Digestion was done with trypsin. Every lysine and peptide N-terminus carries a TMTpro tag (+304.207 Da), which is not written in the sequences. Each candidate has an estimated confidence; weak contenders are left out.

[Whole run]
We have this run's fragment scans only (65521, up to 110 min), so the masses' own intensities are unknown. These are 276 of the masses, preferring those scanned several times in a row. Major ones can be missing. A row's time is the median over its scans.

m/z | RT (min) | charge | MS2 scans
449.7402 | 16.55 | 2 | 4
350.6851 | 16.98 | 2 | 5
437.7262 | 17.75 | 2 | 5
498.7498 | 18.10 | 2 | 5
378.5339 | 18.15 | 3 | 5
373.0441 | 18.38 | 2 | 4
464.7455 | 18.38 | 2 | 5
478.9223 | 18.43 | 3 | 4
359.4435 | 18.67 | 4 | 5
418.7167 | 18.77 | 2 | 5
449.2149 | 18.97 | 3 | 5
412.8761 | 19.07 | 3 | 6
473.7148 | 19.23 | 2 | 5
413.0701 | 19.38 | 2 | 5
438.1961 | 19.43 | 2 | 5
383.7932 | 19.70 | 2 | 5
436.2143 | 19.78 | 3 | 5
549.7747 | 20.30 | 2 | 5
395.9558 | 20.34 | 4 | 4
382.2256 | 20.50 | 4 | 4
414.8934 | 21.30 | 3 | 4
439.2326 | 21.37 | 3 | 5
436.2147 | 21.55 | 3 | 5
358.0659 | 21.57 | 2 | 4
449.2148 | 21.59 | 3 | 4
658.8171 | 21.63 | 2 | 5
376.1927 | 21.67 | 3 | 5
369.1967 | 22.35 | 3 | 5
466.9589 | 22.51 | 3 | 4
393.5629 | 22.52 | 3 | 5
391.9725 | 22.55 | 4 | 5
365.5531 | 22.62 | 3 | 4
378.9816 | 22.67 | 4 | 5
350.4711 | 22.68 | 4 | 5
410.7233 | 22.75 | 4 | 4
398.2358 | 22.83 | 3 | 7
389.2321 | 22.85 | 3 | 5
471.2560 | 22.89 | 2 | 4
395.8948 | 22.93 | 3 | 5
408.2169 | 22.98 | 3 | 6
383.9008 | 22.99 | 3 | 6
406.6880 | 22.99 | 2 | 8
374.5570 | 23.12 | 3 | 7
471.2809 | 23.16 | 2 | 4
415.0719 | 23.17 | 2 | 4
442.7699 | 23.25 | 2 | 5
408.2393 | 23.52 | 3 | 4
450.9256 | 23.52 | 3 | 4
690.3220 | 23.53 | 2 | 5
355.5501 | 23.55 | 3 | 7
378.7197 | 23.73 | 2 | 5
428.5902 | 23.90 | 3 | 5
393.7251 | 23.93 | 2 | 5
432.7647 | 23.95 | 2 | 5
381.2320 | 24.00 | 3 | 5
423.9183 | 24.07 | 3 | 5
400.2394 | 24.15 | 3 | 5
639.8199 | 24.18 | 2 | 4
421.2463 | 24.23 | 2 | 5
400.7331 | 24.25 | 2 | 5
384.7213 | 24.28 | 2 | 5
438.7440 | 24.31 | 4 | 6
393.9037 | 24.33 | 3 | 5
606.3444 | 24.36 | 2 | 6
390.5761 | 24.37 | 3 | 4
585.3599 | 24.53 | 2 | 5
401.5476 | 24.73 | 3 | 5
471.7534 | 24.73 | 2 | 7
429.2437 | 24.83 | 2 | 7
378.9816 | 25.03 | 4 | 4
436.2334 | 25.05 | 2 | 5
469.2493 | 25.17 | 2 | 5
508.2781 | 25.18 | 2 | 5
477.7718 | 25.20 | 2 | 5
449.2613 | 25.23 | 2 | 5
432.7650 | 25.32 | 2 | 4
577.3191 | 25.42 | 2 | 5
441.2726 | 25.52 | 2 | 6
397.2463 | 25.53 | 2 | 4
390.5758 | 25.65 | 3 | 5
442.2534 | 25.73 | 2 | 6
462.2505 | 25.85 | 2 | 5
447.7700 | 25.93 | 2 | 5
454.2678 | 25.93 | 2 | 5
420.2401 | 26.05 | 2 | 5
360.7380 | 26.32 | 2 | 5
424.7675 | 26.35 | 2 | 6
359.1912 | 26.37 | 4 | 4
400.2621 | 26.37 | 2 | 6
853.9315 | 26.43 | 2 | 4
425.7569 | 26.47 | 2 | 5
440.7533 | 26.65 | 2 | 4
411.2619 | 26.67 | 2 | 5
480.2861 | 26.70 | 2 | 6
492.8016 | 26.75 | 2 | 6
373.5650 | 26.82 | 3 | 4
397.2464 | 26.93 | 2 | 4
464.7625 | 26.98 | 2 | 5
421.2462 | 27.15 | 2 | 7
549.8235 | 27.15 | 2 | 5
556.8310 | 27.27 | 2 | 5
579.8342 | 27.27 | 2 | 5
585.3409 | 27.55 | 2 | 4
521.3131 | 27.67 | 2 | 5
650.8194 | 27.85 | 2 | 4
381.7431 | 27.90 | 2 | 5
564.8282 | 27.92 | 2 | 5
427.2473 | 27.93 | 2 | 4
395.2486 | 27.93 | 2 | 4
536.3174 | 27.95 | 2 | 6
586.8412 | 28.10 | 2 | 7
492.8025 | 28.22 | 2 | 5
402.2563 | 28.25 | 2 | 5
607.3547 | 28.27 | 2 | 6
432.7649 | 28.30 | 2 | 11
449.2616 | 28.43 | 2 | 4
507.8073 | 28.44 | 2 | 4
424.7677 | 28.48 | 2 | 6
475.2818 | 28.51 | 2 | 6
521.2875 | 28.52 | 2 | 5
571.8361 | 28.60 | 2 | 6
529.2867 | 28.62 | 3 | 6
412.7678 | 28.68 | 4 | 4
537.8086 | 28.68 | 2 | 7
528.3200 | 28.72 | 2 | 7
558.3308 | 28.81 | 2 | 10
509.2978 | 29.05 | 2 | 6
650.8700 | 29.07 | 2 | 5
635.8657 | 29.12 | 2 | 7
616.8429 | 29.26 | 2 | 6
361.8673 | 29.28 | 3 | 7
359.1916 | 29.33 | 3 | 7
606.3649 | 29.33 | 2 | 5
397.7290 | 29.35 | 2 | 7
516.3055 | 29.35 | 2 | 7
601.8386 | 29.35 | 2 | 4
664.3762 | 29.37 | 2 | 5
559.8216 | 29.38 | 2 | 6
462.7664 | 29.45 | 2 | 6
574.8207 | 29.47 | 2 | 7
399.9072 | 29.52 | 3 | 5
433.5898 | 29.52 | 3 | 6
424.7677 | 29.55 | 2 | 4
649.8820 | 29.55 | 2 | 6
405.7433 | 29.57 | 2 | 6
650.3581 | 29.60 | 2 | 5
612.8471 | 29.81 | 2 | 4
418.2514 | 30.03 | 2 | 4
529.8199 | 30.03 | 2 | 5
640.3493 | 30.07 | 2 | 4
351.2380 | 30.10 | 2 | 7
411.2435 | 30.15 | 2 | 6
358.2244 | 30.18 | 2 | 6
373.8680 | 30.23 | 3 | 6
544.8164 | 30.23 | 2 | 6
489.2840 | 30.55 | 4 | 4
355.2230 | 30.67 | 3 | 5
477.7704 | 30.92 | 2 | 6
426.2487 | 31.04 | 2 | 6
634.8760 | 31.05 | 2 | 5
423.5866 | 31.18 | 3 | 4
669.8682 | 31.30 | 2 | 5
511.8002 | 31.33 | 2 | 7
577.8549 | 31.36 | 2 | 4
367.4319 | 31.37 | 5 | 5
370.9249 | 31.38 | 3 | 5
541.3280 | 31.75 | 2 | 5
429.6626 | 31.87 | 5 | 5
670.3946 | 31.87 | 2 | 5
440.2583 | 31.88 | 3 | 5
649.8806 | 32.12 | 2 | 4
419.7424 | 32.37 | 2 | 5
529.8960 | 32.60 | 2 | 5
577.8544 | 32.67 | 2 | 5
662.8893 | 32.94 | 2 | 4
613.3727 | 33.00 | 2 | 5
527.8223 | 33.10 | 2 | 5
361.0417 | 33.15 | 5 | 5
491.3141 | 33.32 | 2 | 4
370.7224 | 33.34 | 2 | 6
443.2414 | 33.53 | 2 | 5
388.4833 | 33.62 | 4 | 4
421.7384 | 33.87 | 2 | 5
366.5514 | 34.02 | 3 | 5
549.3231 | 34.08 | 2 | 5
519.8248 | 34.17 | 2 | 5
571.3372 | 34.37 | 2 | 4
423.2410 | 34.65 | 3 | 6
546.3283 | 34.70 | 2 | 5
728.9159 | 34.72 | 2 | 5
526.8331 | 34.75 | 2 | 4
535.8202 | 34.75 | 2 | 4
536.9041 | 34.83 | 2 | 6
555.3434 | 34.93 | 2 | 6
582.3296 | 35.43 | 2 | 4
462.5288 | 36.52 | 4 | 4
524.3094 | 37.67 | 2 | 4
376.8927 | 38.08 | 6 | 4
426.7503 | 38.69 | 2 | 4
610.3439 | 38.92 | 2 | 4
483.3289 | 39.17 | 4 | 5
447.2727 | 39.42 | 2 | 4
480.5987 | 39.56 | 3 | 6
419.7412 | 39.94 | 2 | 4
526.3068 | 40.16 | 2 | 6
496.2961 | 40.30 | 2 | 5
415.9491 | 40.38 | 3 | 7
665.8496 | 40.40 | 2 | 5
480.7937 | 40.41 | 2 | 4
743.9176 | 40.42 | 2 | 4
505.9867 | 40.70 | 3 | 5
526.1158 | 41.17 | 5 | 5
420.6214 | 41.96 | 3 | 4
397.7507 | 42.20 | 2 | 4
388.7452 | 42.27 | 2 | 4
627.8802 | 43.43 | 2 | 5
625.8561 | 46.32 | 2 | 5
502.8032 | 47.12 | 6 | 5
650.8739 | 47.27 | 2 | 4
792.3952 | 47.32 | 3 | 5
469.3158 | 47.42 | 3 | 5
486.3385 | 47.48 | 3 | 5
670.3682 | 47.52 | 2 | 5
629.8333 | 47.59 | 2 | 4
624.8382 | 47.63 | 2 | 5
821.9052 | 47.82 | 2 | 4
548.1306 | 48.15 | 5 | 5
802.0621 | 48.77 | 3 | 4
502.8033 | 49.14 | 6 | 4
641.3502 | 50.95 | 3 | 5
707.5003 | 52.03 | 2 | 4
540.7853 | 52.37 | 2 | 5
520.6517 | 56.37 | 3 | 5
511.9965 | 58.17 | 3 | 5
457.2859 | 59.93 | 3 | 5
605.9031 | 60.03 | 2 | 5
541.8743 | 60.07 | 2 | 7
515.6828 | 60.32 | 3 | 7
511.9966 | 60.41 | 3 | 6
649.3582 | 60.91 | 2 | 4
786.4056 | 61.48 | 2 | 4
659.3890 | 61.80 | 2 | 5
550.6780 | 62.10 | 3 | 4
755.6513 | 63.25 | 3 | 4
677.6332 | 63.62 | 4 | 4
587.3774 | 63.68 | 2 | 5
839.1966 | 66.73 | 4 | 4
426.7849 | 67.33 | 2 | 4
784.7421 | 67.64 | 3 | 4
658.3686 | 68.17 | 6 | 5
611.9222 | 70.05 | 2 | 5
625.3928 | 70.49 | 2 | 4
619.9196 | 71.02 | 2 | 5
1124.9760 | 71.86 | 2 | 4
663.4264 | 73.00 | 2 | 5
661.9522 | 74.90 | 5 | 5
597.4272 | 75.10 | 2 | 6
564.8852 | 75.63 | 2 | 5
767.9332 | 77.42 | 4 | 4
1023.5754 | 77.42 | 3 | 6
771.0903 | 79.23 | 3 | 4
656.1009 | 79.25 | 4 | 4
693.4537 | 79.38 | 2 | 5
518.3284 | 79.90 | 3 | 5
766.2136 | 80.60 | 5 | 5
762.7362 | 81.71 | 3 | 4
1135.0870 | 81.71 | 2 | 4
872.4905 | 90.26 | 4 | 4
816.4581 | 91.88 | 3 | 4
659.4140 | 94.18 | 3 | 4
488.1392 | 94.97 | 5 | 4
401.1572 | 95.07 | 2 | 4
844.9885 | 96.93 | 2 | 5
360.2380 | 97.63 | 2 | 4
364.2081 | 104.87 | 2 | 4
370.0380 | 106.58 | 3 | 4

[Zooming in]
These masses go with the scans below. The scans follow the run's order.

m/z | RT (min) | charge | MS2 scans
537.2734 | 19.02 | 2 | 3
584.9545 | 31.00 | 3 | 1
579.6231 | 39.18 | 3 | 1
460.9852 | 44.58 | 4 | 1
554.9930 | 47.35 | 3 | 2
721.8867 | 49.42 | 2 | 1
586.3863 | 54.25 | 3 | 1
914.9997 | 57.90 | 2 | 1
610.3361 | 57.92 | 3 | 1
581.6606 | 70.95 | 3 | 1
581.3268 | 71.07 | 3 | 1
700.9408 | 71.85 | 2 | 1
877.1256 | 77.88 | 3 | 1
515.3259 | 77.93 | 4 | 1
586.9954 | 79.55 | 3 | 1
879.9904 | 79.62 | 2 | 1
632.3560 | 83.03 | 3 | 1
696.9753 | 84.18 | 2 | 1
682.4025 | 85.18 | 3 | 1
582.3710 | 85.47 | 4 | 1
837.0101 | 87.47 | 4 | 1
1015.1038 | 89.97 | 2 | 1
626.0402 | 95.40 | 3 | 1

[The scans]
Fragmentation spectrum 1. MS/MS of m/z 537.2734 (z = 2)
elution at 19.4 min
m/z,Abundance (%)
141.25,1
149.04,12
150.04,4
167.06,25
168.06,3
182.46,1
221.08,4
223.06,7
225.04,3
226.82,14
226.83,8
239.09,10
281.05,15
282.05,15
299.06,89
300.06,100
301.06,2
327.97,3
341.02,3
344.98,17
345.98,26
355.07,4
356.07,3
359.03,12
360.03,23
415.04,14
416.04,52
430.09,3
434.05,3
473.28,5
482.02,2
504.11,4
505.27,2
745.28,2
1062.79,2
Rank 1: unidentified

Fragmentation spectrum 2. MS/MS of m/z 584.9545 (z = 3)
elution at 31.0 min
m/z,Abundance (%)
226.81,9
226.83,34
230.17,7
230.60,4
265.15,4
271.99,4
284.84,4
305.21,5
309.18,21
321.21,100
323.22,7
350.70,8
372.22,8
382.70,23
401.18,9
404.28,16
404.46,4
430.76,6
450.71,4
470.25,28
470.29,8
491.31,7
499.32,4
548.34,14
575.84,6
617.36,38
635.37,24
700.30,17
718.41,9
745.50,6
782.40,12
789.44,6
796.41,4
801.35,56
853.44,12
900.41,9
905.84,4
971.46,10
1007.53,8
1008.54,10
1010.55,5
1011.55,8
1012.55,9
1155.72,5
Rank 1: VSGSM[Oxidation]AVTDDHSAR, very high
Marked peaks: 470.25 y(4), 700.30 y(6), 801.35 y(7), 401.18 y(7)²⁺, 900.41 y(8), 450.71 y(8)²⁺, 971.46 y(9), 404.28 b(1), 491.31 b(2), 548.34 b(3), 635.37 b(4), 782.40 b(5), 853.44 b(6), 617.36 b(4)-H2O, 718.41 b(5)-CH4SO, 789.44 b(6)-CH4SO, 305.21 tag ion

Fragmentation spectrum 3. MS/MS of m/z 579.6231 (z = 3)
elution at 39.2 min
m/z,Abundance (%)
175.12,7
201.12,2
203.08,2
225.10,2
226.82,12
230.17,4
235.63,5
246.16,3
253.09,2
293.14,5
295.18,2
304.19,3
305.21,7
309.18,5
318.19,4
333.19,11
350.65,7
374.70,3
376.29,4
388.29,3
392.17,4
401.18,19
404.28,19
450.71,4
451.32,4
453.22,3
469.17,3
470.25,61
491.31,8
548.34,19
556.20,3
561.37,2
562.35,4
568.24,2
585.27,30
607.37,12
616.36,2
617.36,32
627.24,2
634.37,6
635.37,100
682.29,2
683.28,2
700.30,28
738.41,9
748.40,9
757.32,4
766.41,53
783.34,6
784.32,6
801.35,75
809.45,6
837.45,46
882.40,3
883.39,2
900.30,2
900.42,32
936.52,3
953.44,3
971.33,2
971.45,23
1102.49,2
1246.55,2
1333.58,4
Relative to scan 2, the neutral mass is about 15.99 Da lighter. The peaks in common include scan 2's b(4), y(4), y(6), y(7), y(7)²⁺, y(8), y(8)²⁺ and y(9). Shifted by that mass: scan 2's b(5) to 766.41, b(6) to 837.45.
Rank 1: VSGSMAVTDDHSAR, very high
Marked peaks: 175.12 y(1), 246.16 y(2), 333.19 y(3), 470.25 y(4), 235.63 y(4)²⁺, 585.27 y(5), 293.14 y(5)²⁺, 700.30 y(6), 350.65 y(6)²⁺, 801.35 y(7), 401.18 y(7)²⁺, 900.42 y(8), 450.71 y(8)²⁺, 971.45 y(9), 1102.49 y(10), 1246.55 y(12), 1333.58 y(13), 404.28 b(1), 491.31 b(2), 548.34 b(3), 635.37 b(4), 766.41 b(5), 837.45 b(6), 936.52 b(7), 453.22 y(4)-NH3, 568.24 y(5)-NH3, 682.29 y(6)-H2O, 683.28 y(6)-NH3, 783.34 y(7)-H2O, 784.32 y(7)-NH3, 392.17 y(7)-H2O²⁺, 882.40 y(8)-H2O, 883.39 y(8)-NH3, 953.44 y(9)-H2O, 617.36 b(4)-H2O, 748.40 b(5)-H2O, 376.29 a(1), 607.37 a(4), 738.41 a(5), 809.45 a(6), 201.12 VT internal, 203.08 MA internal, 225.10 HS internal, 253.09 DH internal, 469.17 TDDH internal, 305.21 tag ion

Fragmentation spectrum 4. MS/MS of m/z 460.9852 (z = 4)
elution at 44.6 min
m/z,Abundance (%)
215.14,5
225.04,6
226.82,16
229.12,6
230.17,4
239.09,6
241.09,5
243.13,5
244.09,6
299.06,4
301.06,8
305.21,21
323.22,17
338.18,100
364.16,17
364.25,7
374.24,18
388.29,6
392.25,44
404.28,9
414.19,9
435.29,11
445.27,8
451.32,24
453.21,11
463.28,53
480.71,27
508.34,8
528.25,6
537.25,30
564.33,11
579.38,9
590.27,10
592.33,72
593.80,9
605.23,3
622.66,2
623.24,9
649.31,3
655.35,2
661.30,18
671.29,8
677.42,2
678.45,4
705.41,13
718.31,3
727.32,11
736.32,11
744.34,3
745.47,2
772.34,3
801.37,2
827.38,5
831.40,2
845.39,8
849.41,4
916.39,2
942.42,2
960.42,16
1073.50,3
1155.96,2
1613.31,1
Rank 1: no reliable match

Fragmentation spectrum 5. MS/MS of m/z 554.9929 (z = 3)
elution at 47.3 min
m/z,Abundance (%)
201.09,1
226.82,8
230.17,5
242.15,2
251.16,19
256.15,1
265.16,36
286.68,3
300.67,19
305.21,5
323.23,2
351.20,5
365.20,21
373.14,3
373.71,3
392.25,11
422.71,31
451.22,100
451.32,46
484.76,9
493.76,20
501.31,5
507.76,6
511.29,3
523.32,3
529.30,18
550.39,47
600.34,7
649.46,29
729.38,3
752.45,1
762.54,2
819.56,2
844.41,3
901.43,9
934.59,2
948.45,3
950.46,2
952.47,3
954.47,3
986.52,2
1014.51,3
Rank 1: SHAEDGIVVK, very high
Marked peaks: 451.32 y(1), 550.39 y(2), 649.46 y(3), 762.54 y(4), 819.56 y(5), 934.59 y(6), 392.25 b(1), 529.30 b(2), 265.16 b(2)²⁺, 600.34 b(3), 300.67 b(3)²⁺, 729.38 b(4), 365.20 b(4)²⁺, 844.41 b(5), 422.71 b(5)²⁺, 901.43 b(6), 451.22 b(6)²⁺, 1014.51 b(7), 507.76 b(7)²⁺, 523.32 y(7)-H2O²⁺, 511.29 b(2)-H2O, 256.15 b(2)-H2O²⁺, 501.31 a(2), 986.52 a(7), 201.09 AE internal, 373.14 AEDG internal, 305.21 tag ion

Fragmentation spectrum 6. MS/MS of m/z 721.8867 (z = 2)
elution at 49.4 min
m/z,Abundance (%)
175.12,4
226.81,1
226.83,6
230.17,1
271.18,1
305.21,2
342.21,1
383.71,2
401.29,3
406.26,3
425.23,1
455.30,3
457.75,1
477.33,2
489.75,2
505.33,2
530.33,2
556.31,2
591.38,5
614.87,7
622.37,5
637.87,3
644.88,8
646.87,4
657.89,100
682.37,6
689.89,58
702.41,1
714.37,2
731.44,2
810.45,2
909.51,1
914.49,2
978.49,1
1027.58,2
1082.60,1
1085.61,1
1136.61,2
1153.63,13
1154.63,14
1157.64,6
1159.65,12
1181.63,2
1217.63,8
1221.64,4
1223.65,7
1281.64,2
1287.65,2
Rank 1: TVNM[Oxidation]M[Oxidation]ELIR, high
Marked peaks: 175.12 y(1), 401.29 y(3), 530.33 y(4), 406.26 b(1), 505.33 b(2), 271.18 y(2)-NH3, 702.41 b(4)-CH4SO, 978.49 b(6)-CH4SO, 477.33 a(2), 591.38 a(3), 689.89 precursor-CH4SO²⁺, 305.21 tag ion

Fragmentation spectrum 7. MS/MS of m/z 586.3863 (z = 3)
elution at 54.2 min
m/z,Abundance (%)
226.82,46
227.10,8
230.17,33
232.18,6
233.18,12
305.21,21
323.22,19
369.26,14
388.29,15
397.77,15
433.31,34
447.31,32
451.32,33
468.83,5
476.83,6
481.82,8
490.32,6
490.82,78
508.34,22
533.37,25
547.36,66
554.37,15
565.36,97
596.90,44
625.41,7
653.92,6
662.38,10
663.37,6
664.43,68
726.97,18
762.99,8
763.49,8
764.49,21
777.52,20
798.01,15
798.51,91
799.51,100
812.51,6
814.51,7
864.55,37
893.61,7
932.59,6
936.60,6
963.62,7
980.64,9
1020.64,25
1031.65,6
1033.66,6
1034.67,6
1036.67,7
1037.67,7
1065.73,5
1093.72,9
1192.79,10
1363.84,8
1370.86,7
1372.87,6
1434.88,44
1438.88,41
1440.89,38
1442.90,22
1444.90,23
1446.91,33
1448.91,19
Rank 1: KGVSIVGGK, very high
Marked peaks: 451.32 y(1), 508.34 y(2), 565.36 y(3), 664.43 y(4), 777.52 y(5), 864.55 y(6), 963.62 y(7), 1020.64 y(8), 369.26 b(1)²⁺, 397.77 b(2)²⁺, 893.61 b(3), 447.31 b(3)²⁺, 980.64 b(4), 490.82 b(4)²⁺, 1093.72 b(5), 547.36 b(5)²⁺, 1192.79 b(6), 596.90 b(6)²⁺, 625.41 b(7)²⁺, 653.92 b(8)²⁺, 433.31 y(1)-H2O, 481.82 b(4)-H2O²⁺, 1065.73 a(5), 305.21 tag ion

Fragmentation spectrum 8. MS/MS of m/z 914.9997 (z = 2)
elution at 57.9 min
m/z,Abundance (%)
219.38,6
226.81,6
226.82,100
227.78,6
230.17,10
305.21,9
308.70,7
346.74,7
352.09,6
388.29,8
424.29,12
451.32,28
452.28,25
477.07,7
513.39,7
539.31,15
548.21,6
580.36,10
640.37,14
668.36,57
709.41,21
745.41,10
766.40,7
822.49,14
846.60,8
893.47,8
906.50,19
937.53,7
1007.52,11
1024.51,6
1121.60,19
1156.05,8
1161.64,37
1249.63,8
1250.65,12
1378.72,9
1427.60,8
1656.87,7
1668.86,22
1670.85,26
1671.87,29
Rank 1: FSEPQNIEEK, very high
Marked peaks: 451.32 y(1), 580.36 y(2), 709.41 y(3), 822.49 y(4), 1161.64 y(7), 452.28 b(1), 539.31 b(2), 668.36 b(3), 893.47 b(5), 1007.52 b(6), 1249.63 b(8), 424.29 a(1), 640.37 a(3), 906.50 precursor-NH3²⁺, 305.21 tag ion

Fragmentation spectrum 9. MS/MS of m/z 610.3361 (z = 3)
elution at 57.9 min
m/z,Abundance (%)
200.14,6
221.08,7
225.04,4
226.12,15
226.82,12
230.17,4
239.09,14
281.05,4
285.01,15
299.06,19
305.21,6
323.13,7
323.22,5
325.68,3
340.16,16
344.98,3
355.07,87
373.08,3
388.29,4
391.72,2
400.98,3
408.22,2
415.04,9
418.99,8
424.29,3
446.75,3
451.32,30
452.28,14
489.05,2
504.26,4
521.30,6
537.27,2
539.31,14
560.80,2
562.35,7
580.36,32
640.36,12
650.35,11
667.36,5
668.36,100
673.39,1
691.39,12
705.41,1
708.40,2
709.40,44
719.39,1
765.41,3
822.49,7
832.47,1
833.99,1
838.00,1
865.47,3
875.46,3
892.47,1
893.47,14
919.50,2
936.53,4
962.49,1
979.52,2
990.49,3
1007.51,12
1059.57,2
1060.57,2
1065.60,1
The same neutral mass as scan 8, at another charge and at about the same time. Recurring here: that scan's b(2), b(3), b(5), b(6), y(1), y(2), y(3) and y(4).
Rank 1: FSEPQNIEEK, very high
Marked peaks: 451.32 y(1), 580.36 y(2), 709.40 y(3), 822.49 y(4), 936.53 y(5), 452.28 b(1), 539.31 b(2), 668.36 b(3), 765.41 b(4), 893.47 b(5), 1007.51 b(6), 562.35 y(2)-H2O, 691.39 y(3)-H2O, 919.50 y(5)-NH3, 521.30 b(2)-H2O, 650.35 b(3)-H2O, 875.46 b(5)-H2O, 990.49 b(6)-NH3, 424.29 a(1), 640.36 a(3), 865.47 a(5), 979.52 a(6), 226.12 PQ internal, 340.16 PQN internal, 305.21 tag ion

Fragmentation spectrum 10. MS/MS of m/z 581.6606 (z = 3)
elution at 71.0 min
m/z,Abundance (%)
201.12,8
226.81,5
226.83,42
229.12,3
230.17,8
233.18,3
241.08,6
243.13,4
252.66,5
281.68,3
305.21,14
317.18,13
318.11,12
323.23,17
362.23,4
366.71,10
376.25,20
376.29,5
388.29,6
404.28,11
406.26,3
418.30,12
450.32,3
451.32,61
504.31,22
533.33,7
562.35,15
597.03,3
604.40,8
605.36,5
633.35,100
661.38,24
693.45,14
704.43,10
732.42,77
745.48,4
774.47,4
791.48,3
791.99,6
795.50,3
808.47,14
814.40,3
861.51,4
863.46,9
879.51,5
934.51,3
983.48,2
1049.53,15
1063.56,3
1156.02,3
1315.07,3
Rank 1: AQEVMADLEK picked at isotope +1, very high
Marked peaks: 451.32 y(1), 693.45 y(3), 808.47 y(4), 879.51 y(5), 376.25 b(1), 504.31 b(2), 633.35 b(3), 732.42 b(4), 863.46 b(5), 934.51 b(6), 1049.53 b(7), 562.35 y(2)-H2O, 281.68 y(2)-H2O²⁺, 861.51 y(5)-H2O, 605.36 a(3), 704.43 a(4), 201.12 EV-CO internal, 229.12 EV internal, 243.13 LE internal, 318.11 MAD internal, 305.21 tag ion

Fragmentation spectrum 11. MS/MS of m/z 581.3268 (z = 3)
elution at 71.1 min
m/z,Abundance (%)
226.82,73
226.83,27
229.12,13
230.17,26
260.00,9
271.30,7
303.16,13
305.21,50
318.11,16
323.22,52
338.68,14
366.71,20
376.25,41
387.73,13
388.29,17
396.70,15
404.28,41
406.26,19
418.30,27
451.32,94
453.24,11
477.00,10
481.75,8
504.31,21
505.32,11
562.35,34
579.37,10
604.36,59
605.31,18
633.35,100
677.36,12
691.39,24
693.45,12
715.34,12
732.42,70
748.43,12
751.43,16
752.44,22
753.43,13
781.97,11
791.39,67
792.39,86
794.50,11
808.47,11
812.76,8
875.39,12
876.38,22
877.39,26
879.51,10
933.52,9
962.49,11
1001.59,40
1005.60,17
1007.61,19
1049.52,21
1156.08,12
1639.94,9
Rank 1: AQEVMADLEK, very high
Marked peaks: 451.32 y(1), 693.45 y(3), 808.47 y(4), 879.51 y(5), 376.25 b(1), 504.31 b(2), 633.35 b(3), 732.42 b(4), 1049.52 b(7), 562.35 y(2)-H2O, 318.11 MAD internal, 305.21 tag ion

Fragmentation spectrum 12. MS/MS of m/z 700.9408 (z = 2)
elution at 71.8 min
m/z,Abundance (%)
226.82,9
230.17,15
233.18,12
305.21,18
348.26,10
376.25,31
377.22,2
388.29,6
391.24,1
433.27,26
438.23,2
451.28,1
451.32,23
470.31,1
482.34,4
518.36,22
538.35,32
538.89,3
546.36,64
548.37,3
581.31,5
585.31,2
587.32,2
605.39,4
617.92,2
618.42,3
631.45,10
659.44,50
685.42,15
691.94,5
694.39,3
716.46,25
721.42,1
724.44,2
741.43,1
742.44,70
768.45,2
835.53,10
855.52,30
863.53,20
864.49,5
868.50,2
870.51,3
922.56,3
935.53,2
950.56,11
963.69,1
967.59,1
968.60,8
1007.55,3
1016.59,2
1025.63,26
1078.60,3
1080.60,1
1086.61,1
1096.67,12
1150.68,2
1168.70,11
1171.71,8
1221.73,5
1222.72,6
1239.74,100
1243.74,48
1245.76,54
Rank 1: AGLIGFSK, very high
Marked peaks: 451.32 y(1), 538.35 y(2), 685.42 y(3), 742.44 y(4), 855.52 y(5), 1025.63 y(7), 376.25 b(1), 433.27 b(2), 546.36 b(3), 659.44 b(4), 716.46 b(5), 863.53 b(6), 950.56 b(7), 724.44 y(4)-H2O, 348.26 a(1), 518.36 a(3), 631.45 a(4), 835.53 a(6), 922.56 a(7), 691.94 precursor-H2O²⁺, 305.21 tag ion

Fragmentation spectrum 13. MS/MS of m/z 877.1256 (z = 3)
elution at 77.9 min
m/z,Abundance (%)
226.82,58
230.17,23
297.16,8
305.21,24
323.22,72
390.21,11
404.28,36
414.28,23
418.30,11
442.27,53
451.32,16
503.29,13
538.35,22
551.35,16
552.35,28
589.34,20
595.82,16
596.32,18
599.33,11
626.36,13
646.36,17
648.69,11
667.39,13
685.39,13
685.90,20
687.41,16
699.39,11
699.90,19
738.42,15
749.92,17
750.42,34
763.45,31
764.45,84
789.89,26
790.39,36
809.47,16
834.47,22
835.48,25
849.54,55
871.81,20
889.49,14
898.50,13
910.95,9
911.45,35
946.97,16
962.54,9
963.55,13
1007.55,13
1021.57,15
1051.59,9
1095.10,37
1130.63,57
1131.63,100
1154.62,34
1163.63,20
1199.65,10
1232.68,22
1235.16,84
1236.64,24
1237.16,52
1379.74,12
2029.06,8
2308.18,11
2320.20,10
Rank 1: LLGRDSEDAMADLEAAESK, high
Marked peaks: 451.32 y(1), 538.35 y(2), 667.39 y(3), 738.42 y(4), 809.47 y(5), 1051.59 y(7), 418.30 b(1), 595.82 b(8)²⁺, 789.89 b(12)²⁺, 910.95 b(14)²⁺, 305.21 tag ion, 596.32 b(8)²⁺ 13C, 790.39 b(12)²⁺ 13C

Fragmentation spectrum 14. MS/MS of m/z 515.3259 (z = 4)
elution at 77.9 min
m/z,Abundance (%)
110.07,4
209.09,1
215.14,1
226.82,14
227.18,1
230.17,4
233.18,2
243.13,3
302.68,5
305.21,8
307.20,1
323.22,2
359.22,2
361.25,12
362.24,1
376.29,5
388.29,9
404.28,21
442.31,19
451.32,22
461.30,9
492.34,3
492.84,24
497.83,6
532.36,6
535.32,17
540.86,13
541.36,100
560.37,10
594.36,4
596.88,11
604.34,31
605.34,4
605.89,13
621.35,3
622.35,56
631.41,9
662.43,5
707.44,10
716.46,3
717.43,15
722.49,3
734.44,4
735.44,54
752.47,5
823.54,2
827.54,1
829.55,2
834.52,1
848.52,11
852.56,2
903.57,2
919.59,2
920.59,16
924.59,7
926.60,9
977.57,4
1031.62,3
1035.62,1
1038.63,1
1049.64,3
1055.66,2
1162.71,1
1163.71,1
Rank 1: VMSLLEPTKK, very high
Marked peaks: 451.32 y(1), 442.31 y(2)²⁺, 492.84 y(3)²⁺, 541.36 y(4)²⁺, 361.25 y(4)³⁺, 605.89 y(5)²⁺, 662.43 y(6)²⁺, 404.28 b(1), 535.32 b(2), 622.35 b(3), 735.44 b(4), 848.52 b(5), 977.57 b(6), 532.36 y(4)-H2O²⁺, 596.88 y(5)-H2O²⁺, 604.34 b(3)-H2O, 717.43 b(4)-H2O, 376.29 a(1), 594.36 a(3), 707.44 a(4), 215.14 LE-CO internal, 227.18 LL internal, 243.13 LE internal, 631.41 PTK internal, 305.21 tag ion

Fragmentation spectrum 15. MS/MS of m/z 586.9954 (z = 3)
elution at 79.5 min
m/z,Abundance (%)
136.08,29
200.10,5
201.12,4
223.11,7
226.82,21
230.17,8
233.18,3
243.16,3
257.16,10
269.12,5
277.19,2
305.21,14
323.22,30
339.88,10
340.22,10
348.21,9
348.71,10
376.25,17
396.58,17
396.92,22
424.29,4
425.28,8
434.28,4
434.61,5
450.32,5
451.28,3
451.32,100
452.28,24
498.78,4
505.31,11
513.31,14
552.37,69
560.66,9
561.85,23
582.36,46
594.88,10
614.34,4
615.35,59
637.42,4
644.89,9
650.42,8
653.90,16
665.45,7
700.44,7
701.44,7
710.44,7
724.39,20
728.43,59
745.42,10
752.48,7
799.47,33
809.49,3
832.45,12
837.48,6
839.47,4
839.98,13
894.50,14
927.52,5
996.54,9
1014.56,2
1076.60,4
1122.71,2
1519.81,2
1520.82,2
Rank 1: FYLAQSYMK, high
Marked peaks: 451.32 y(1), 582.36 y(2), 745.42 y(3), 832.45 y(4), 452.28 b(1), 615.35 b(2), 728.43 b(3), 799.47 b(4), 927.52 b(5), 1014.56 b(6), 996.54 b(6)-H2O, 424.29 a(1), 700.44 a(3), 200.10 AQ internal, 136.08 immonium Y, 305.21 tag ion

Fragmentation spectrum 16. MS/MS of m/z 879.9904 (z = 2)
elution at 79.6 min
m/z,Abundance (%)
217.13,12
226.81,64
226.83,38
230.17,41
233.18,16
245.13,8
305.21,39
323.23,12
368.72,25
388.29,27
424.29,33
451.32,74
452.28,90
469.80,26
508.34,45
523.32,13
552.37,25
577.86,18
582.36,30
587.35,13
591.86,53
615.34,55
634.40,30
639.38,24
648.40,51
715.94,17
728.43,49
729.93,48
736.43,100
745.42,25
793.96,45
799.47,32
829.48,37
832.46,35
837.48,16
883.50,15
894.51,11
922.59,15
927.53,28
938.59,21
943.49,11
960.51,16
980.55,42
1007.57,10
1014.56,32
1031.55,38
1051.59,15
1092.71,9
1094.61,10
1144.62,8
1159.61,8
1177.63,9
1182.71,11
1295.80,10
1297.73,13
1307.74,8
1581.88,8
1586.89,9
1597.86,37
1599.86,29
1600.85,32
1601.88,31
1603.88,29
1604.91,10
Same neutral mass as scan 15, in a different charge state and at about the same time. Shared peaks include that scan's b(3), b(4), b(5), b(6), y(1), y(2), y(3) and y(4).
Rank 1: FYLAQSYMK, very high
Marked peaks: 451.32 y(1), 582.36 y(2), 745.42 y(3), 832.46 y(4), 960.51 y(5), 1031.55 y(6), 1144.62 y(7), 452.28 b(1), 615.34 b(2), 728.43 b(3), 799.47 b(4), 927.53 b(5), 1014.56 b(6), 1177.63 b(7), 943.49 y(5)-NH3, 1159.61 b(7)-H2O, 424.29 a(1), 587.35 a(2), 305.21 tag ion
Probably mixed in: SNKPFIYQAPFPMGK, 3+, precursor 879.84. Ions: 508.34 y(2), 639.38 y(3), 736.43 y(4), 883.50 y(5), 938.59 b(3), 980.55 y(6), 1051.59 y(7), 1182.71 b(5), 1295.80 b(6)

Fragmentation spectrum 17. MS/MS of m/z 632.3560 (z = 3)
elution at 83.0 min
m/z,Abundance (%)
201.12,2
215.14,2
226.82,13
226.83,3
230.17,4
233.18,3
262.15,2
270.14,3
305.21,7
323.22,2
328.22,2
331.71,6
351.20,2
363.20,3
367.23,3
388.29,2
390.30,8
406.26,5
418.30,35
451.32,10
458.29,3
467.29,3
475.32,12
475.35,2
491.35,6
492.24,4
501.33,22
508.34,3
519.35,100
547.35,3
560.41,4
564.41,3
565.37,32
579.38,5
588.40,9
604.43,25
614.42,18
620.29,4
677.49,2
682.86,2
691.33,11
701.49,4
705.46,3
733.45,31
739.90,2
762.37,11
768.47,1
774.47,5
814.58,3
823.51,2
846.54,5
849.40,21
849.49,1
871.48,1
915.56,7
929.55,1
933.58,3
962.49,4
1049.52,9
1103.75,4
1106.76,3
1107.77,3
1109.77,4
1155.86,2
Rank 1: IFPAISLSAAQETSR, very high
Marked peaks: 262.15 y(2), 363.20 y(3), 492.24 y(4), 620.29 y(5), 691.33 y(6), 762.37 y(7), 849.40 y(8), 962.49 y(9), 1049.52 y(10), 418.30 b(1), 565.37 b(2), 733.45 b(4), 846.54 b(5), 933.58 b(6), 915.56 b(6)-H2O, 390.30 a(1), 705.46 a(4), 305.21 tag ion

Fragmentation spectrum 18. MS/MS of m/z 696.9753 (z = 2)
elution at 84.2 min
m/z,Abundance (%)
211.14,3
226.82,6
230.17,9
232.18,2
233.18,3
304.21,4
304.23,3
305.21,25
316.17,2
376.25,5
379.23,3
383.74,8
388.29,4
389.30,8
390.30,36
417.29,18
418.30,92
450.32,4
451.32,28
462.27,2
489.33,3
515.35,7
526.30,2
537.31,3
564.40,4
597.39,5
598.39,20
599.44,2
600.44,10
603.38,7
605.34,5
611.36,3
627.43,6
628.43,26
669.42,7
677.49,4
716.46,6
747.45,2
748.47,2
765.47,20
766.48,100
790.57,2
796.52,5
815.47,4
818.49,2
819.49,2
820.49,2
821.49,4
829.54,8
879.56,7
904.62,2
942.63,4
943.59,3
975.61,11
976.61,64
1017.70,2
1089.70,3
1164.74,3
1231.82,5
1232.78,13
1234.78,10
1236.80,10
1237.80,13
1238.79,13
Rank 1: ALNILLK, low; or AINLILK, low
These differ only by I and L, which have the same mass.
Marked peaks for the first candidate: 451.32 y(1), 564.40 y(2), 677.49 y(3), 790.57 y(4), 904.62 y(5), 1017.70 y(6), 376.25 b(1), 489.33 b(2), 603.38 b(3), 716.46 b(4), 829.54 b(5), 942.63 b(6), 305.21 tag ion

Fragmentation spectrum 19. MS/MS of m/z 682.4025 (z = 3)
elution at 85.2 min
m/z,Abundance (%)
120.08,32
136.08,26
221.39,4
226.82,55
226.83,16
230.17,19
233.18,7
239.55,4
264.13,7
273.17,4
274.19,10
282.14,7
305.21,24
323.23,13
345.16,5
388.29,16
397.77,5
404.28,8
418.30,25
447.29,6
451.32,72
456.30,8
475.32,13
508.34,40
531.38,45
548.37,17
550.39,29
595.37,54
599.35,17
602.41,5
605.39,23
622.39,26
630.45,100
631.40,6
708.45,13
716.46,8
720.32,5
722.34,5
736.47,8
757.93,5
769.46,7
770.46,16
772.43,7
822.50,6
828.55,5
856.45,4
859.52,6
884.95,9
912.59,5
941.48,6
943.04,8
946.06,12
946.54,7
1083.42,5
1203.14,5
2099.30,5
Rank 1: LLVPTTFM[Oxidation]NLSGK, very high
Marked peaks: 451.32 y(1), 508.34 y(2), 595.37 y(3), 708.45 y(4), 822.50 y(5), 418.30 b(1), 531.38 b(2), 630.45 b(3), 828.55 b(5), 120.08 immonium F, 305.21 tag ion

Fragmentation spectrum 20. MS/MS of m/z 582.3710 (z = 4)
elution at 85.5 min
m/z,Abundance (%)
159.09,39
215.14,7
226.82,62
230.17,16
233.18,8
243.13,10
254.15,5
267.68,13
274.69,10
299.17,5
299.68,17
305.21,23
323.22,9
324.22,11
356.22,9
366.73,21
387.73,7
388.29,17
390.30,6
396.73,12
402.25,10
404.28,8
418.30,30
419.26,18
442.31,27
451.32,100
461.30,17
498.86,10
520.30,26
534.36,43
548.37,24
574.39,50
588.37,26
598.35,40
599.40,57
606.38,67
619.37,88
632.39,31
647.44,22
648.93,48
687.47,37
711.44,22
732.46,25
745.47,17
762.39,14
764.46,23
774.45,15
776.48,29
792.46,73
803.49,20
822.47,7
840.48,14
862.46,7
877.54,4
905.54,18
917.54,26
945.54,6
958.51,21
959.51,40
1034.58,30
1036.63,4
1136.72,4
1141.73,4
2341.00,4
Rank 1: SGAVLANIVNSIKK, very high
Marked peaks: 451.32 y(1), 442.31 y(2)²⁺, 498.86 y(3)²⁺, 599.40 y(5)²⁺, 648.93 y(6)²⁺, 520.30 b(3), 619.37 b(4), 732.46 b(5), 803.49 b(6), 917.54 b(7), 299.17 LAN internal, 305.21 tag ion

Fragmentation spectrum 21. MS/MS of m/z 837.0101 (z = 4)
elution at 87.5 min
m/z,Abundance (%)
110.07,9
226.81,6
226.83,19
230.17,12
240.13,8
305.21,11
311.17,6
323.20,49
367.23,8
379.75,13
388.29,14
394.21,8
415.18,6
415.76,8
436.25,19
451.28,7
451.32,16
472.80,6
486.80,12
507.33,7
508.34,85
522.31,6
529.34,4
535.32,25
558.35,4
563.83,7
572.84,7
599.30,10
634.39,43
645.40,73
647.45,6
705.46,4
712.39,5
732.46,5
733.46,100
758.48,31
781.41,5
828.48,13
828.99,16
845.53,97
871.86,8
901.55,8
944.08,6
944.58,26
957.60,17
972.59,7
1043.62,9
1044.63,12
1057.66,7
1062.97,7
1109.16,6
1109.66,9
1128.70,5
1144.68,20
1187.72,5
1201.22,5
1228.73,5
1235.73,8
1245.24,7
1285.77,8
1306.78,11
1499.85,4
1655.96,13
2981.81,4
Rank 1: MVVVPAAATIKPSETLALSVLHGK, very high
Marked peaks: 451.32 y(1), 508.34 y(2), 645.40 y(3), 323.20 y(3)²⁺, 758.48 y(4), 379.75 y(4)²⁺, 944.58 y(6), 472.80 y(6)²⁺, 1057.66 y(7), 529.34 y(7)²⁺, 1128.70 y(8), 1655.96 y(13), 828.48 y(13)²⁺, 1044.63 y(14)²⁺, 1306.78 y(20)²⁺, 436.25 b(1), 535.32 b(2), 634.39 b(3), 733.46 b(4), 901.55 b(6), 972.59 b(7), 1043.62 b(8), 1144.68 b(9), 845.53 b(11)²⁺, 1109.16 b(16)²⁺, 1201.22 b(18)²⁺, 1235.73 b(19)-H2O²⁺, 1285.77 b(20)-NH3²⁺, 705.46 a(4), 240.13 PAA internal, 311.17 PAAA internal, 367.23 VVPA internal, 415.18 PSET internal, 599.30 PSETLA internal, 110.07 immonium H, 305.21 tag ion, 828.99 y(13)²⁺ 13C, 1109.66 b(16)²⁺ 13C

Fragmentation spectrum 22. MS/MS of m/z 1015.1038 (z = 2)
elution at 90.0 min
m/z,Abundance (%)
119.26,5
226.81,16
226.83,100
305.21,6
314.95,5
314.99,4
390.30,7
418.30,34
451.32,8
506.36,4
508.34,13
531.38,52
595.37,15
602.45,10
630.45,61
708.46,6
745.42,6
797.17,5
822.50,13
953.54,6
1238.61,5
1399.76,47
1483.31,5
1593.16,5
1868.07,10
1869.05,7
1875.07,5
Relative to scan 19, the neutral mass is about 15.99 Da lighter. Recurring here: scan 19's b(1), b(2), b(3), y(1), y(2), y(3), y(4) and y(5).
Rank 1: LLVPTTFMNLSGK, very high
Marked peaks: 451.32 y(1), 508.34 y(2), 595.37 y(3), 708.46 y(4), 822.50 y(5), 953.54 y(6), 1399.76 y(10), 418.30 b(1), 531.38 b(2), 630.45 b(3), 390.30 a(1), 602.45 a(3), 305.21 tag ion

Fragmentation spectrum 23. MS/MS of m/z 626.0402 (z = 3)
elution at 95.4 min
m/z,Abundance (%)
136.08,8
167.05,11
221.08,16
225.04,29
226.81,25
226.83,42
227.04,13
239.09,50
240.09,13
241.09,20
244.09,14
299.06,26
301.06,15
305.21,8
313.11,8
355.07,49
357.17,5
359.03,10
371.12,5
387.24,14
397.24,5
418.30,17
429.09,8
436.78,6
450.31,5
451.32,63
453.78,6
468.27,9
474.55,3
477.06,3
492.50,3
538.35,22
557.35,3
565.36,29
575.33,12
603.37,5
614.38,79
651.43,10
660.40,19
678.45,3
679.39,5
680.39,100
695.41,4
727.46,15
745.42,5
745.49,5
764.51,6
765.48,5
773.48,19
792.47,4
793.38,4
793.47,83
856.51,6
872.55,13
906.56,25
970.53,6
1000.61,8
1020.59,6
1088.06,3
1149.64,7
Rank 1: IFDIINELYK, very high
Marked peaks: 451.32 y(1), 614.38 y(2), 727.46 y(3), 856.51 y(4), 418.30 b(1), 565.36 b(2), 680.39 b(3), 793.47 b(4), 906.56 b(5), 1020.59 b(6), 1149.64 b(7), 765.48 a(4), 244.09 NE internal, 357.17 INE internal, 136.08 immonium Y, 305.21 tag ion
Probably mixed in: GLQGLVQILISK, 3+, precursor 626.41. Ions: 538.35 y(2), 603.37 b(3), 651.43 y(3), 660.40 b(4), 764.51 y(4), 773.48 b(5), 872.55 b(6), 1000.61 b(7)

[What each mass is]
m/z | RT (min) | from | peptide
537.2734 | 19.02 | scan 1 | unlabelled
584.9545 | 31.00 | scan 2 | VSGSM[Oxidation]AVTDDHSAR
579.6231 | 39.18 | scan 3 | VSGSMAVTDDHSAR
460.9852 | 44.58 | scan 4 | unlabelled
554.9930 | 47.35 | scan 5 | SHAEDGIVVK
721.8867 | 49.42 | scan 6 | TVNM[Oxidation]M[Oxidation]ELIR
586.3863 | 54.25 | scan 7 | KGVSIVGGK
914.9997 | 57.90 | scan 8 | FSEPQNIEEK
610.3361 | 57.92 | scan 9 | FSEPQNIEEK
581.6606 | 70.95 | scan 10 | AQEVMADLEK picked at isotope +1
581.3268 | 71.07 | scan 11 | AQEVMADLEK
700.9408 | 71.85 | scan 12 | AGLIGFSK
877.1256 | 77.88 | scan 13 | LLGRDSEDAMADLEAAESK
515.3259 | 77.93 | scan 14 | VMSLLEPTKK
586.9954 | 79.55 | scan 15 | FYLAQSYMK
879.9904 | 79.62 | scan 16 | FYLAQSYMK
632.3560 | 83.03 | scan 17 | IFPAISLSAAQETSR
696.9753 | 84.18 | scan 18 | ALNILLK (I or L uncertain)
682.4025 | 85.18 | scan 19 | LLVPTTFM[Oxidation]NLSGK
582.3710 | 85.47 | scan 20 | SGAVLANIVNSIKK
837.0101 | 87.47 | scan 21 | MVVVPAAATIKPSETLALSVLHGK
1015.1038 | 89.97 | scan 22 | LLVPTTFMNLSGK
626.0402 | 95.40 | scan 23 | IFDIINELYK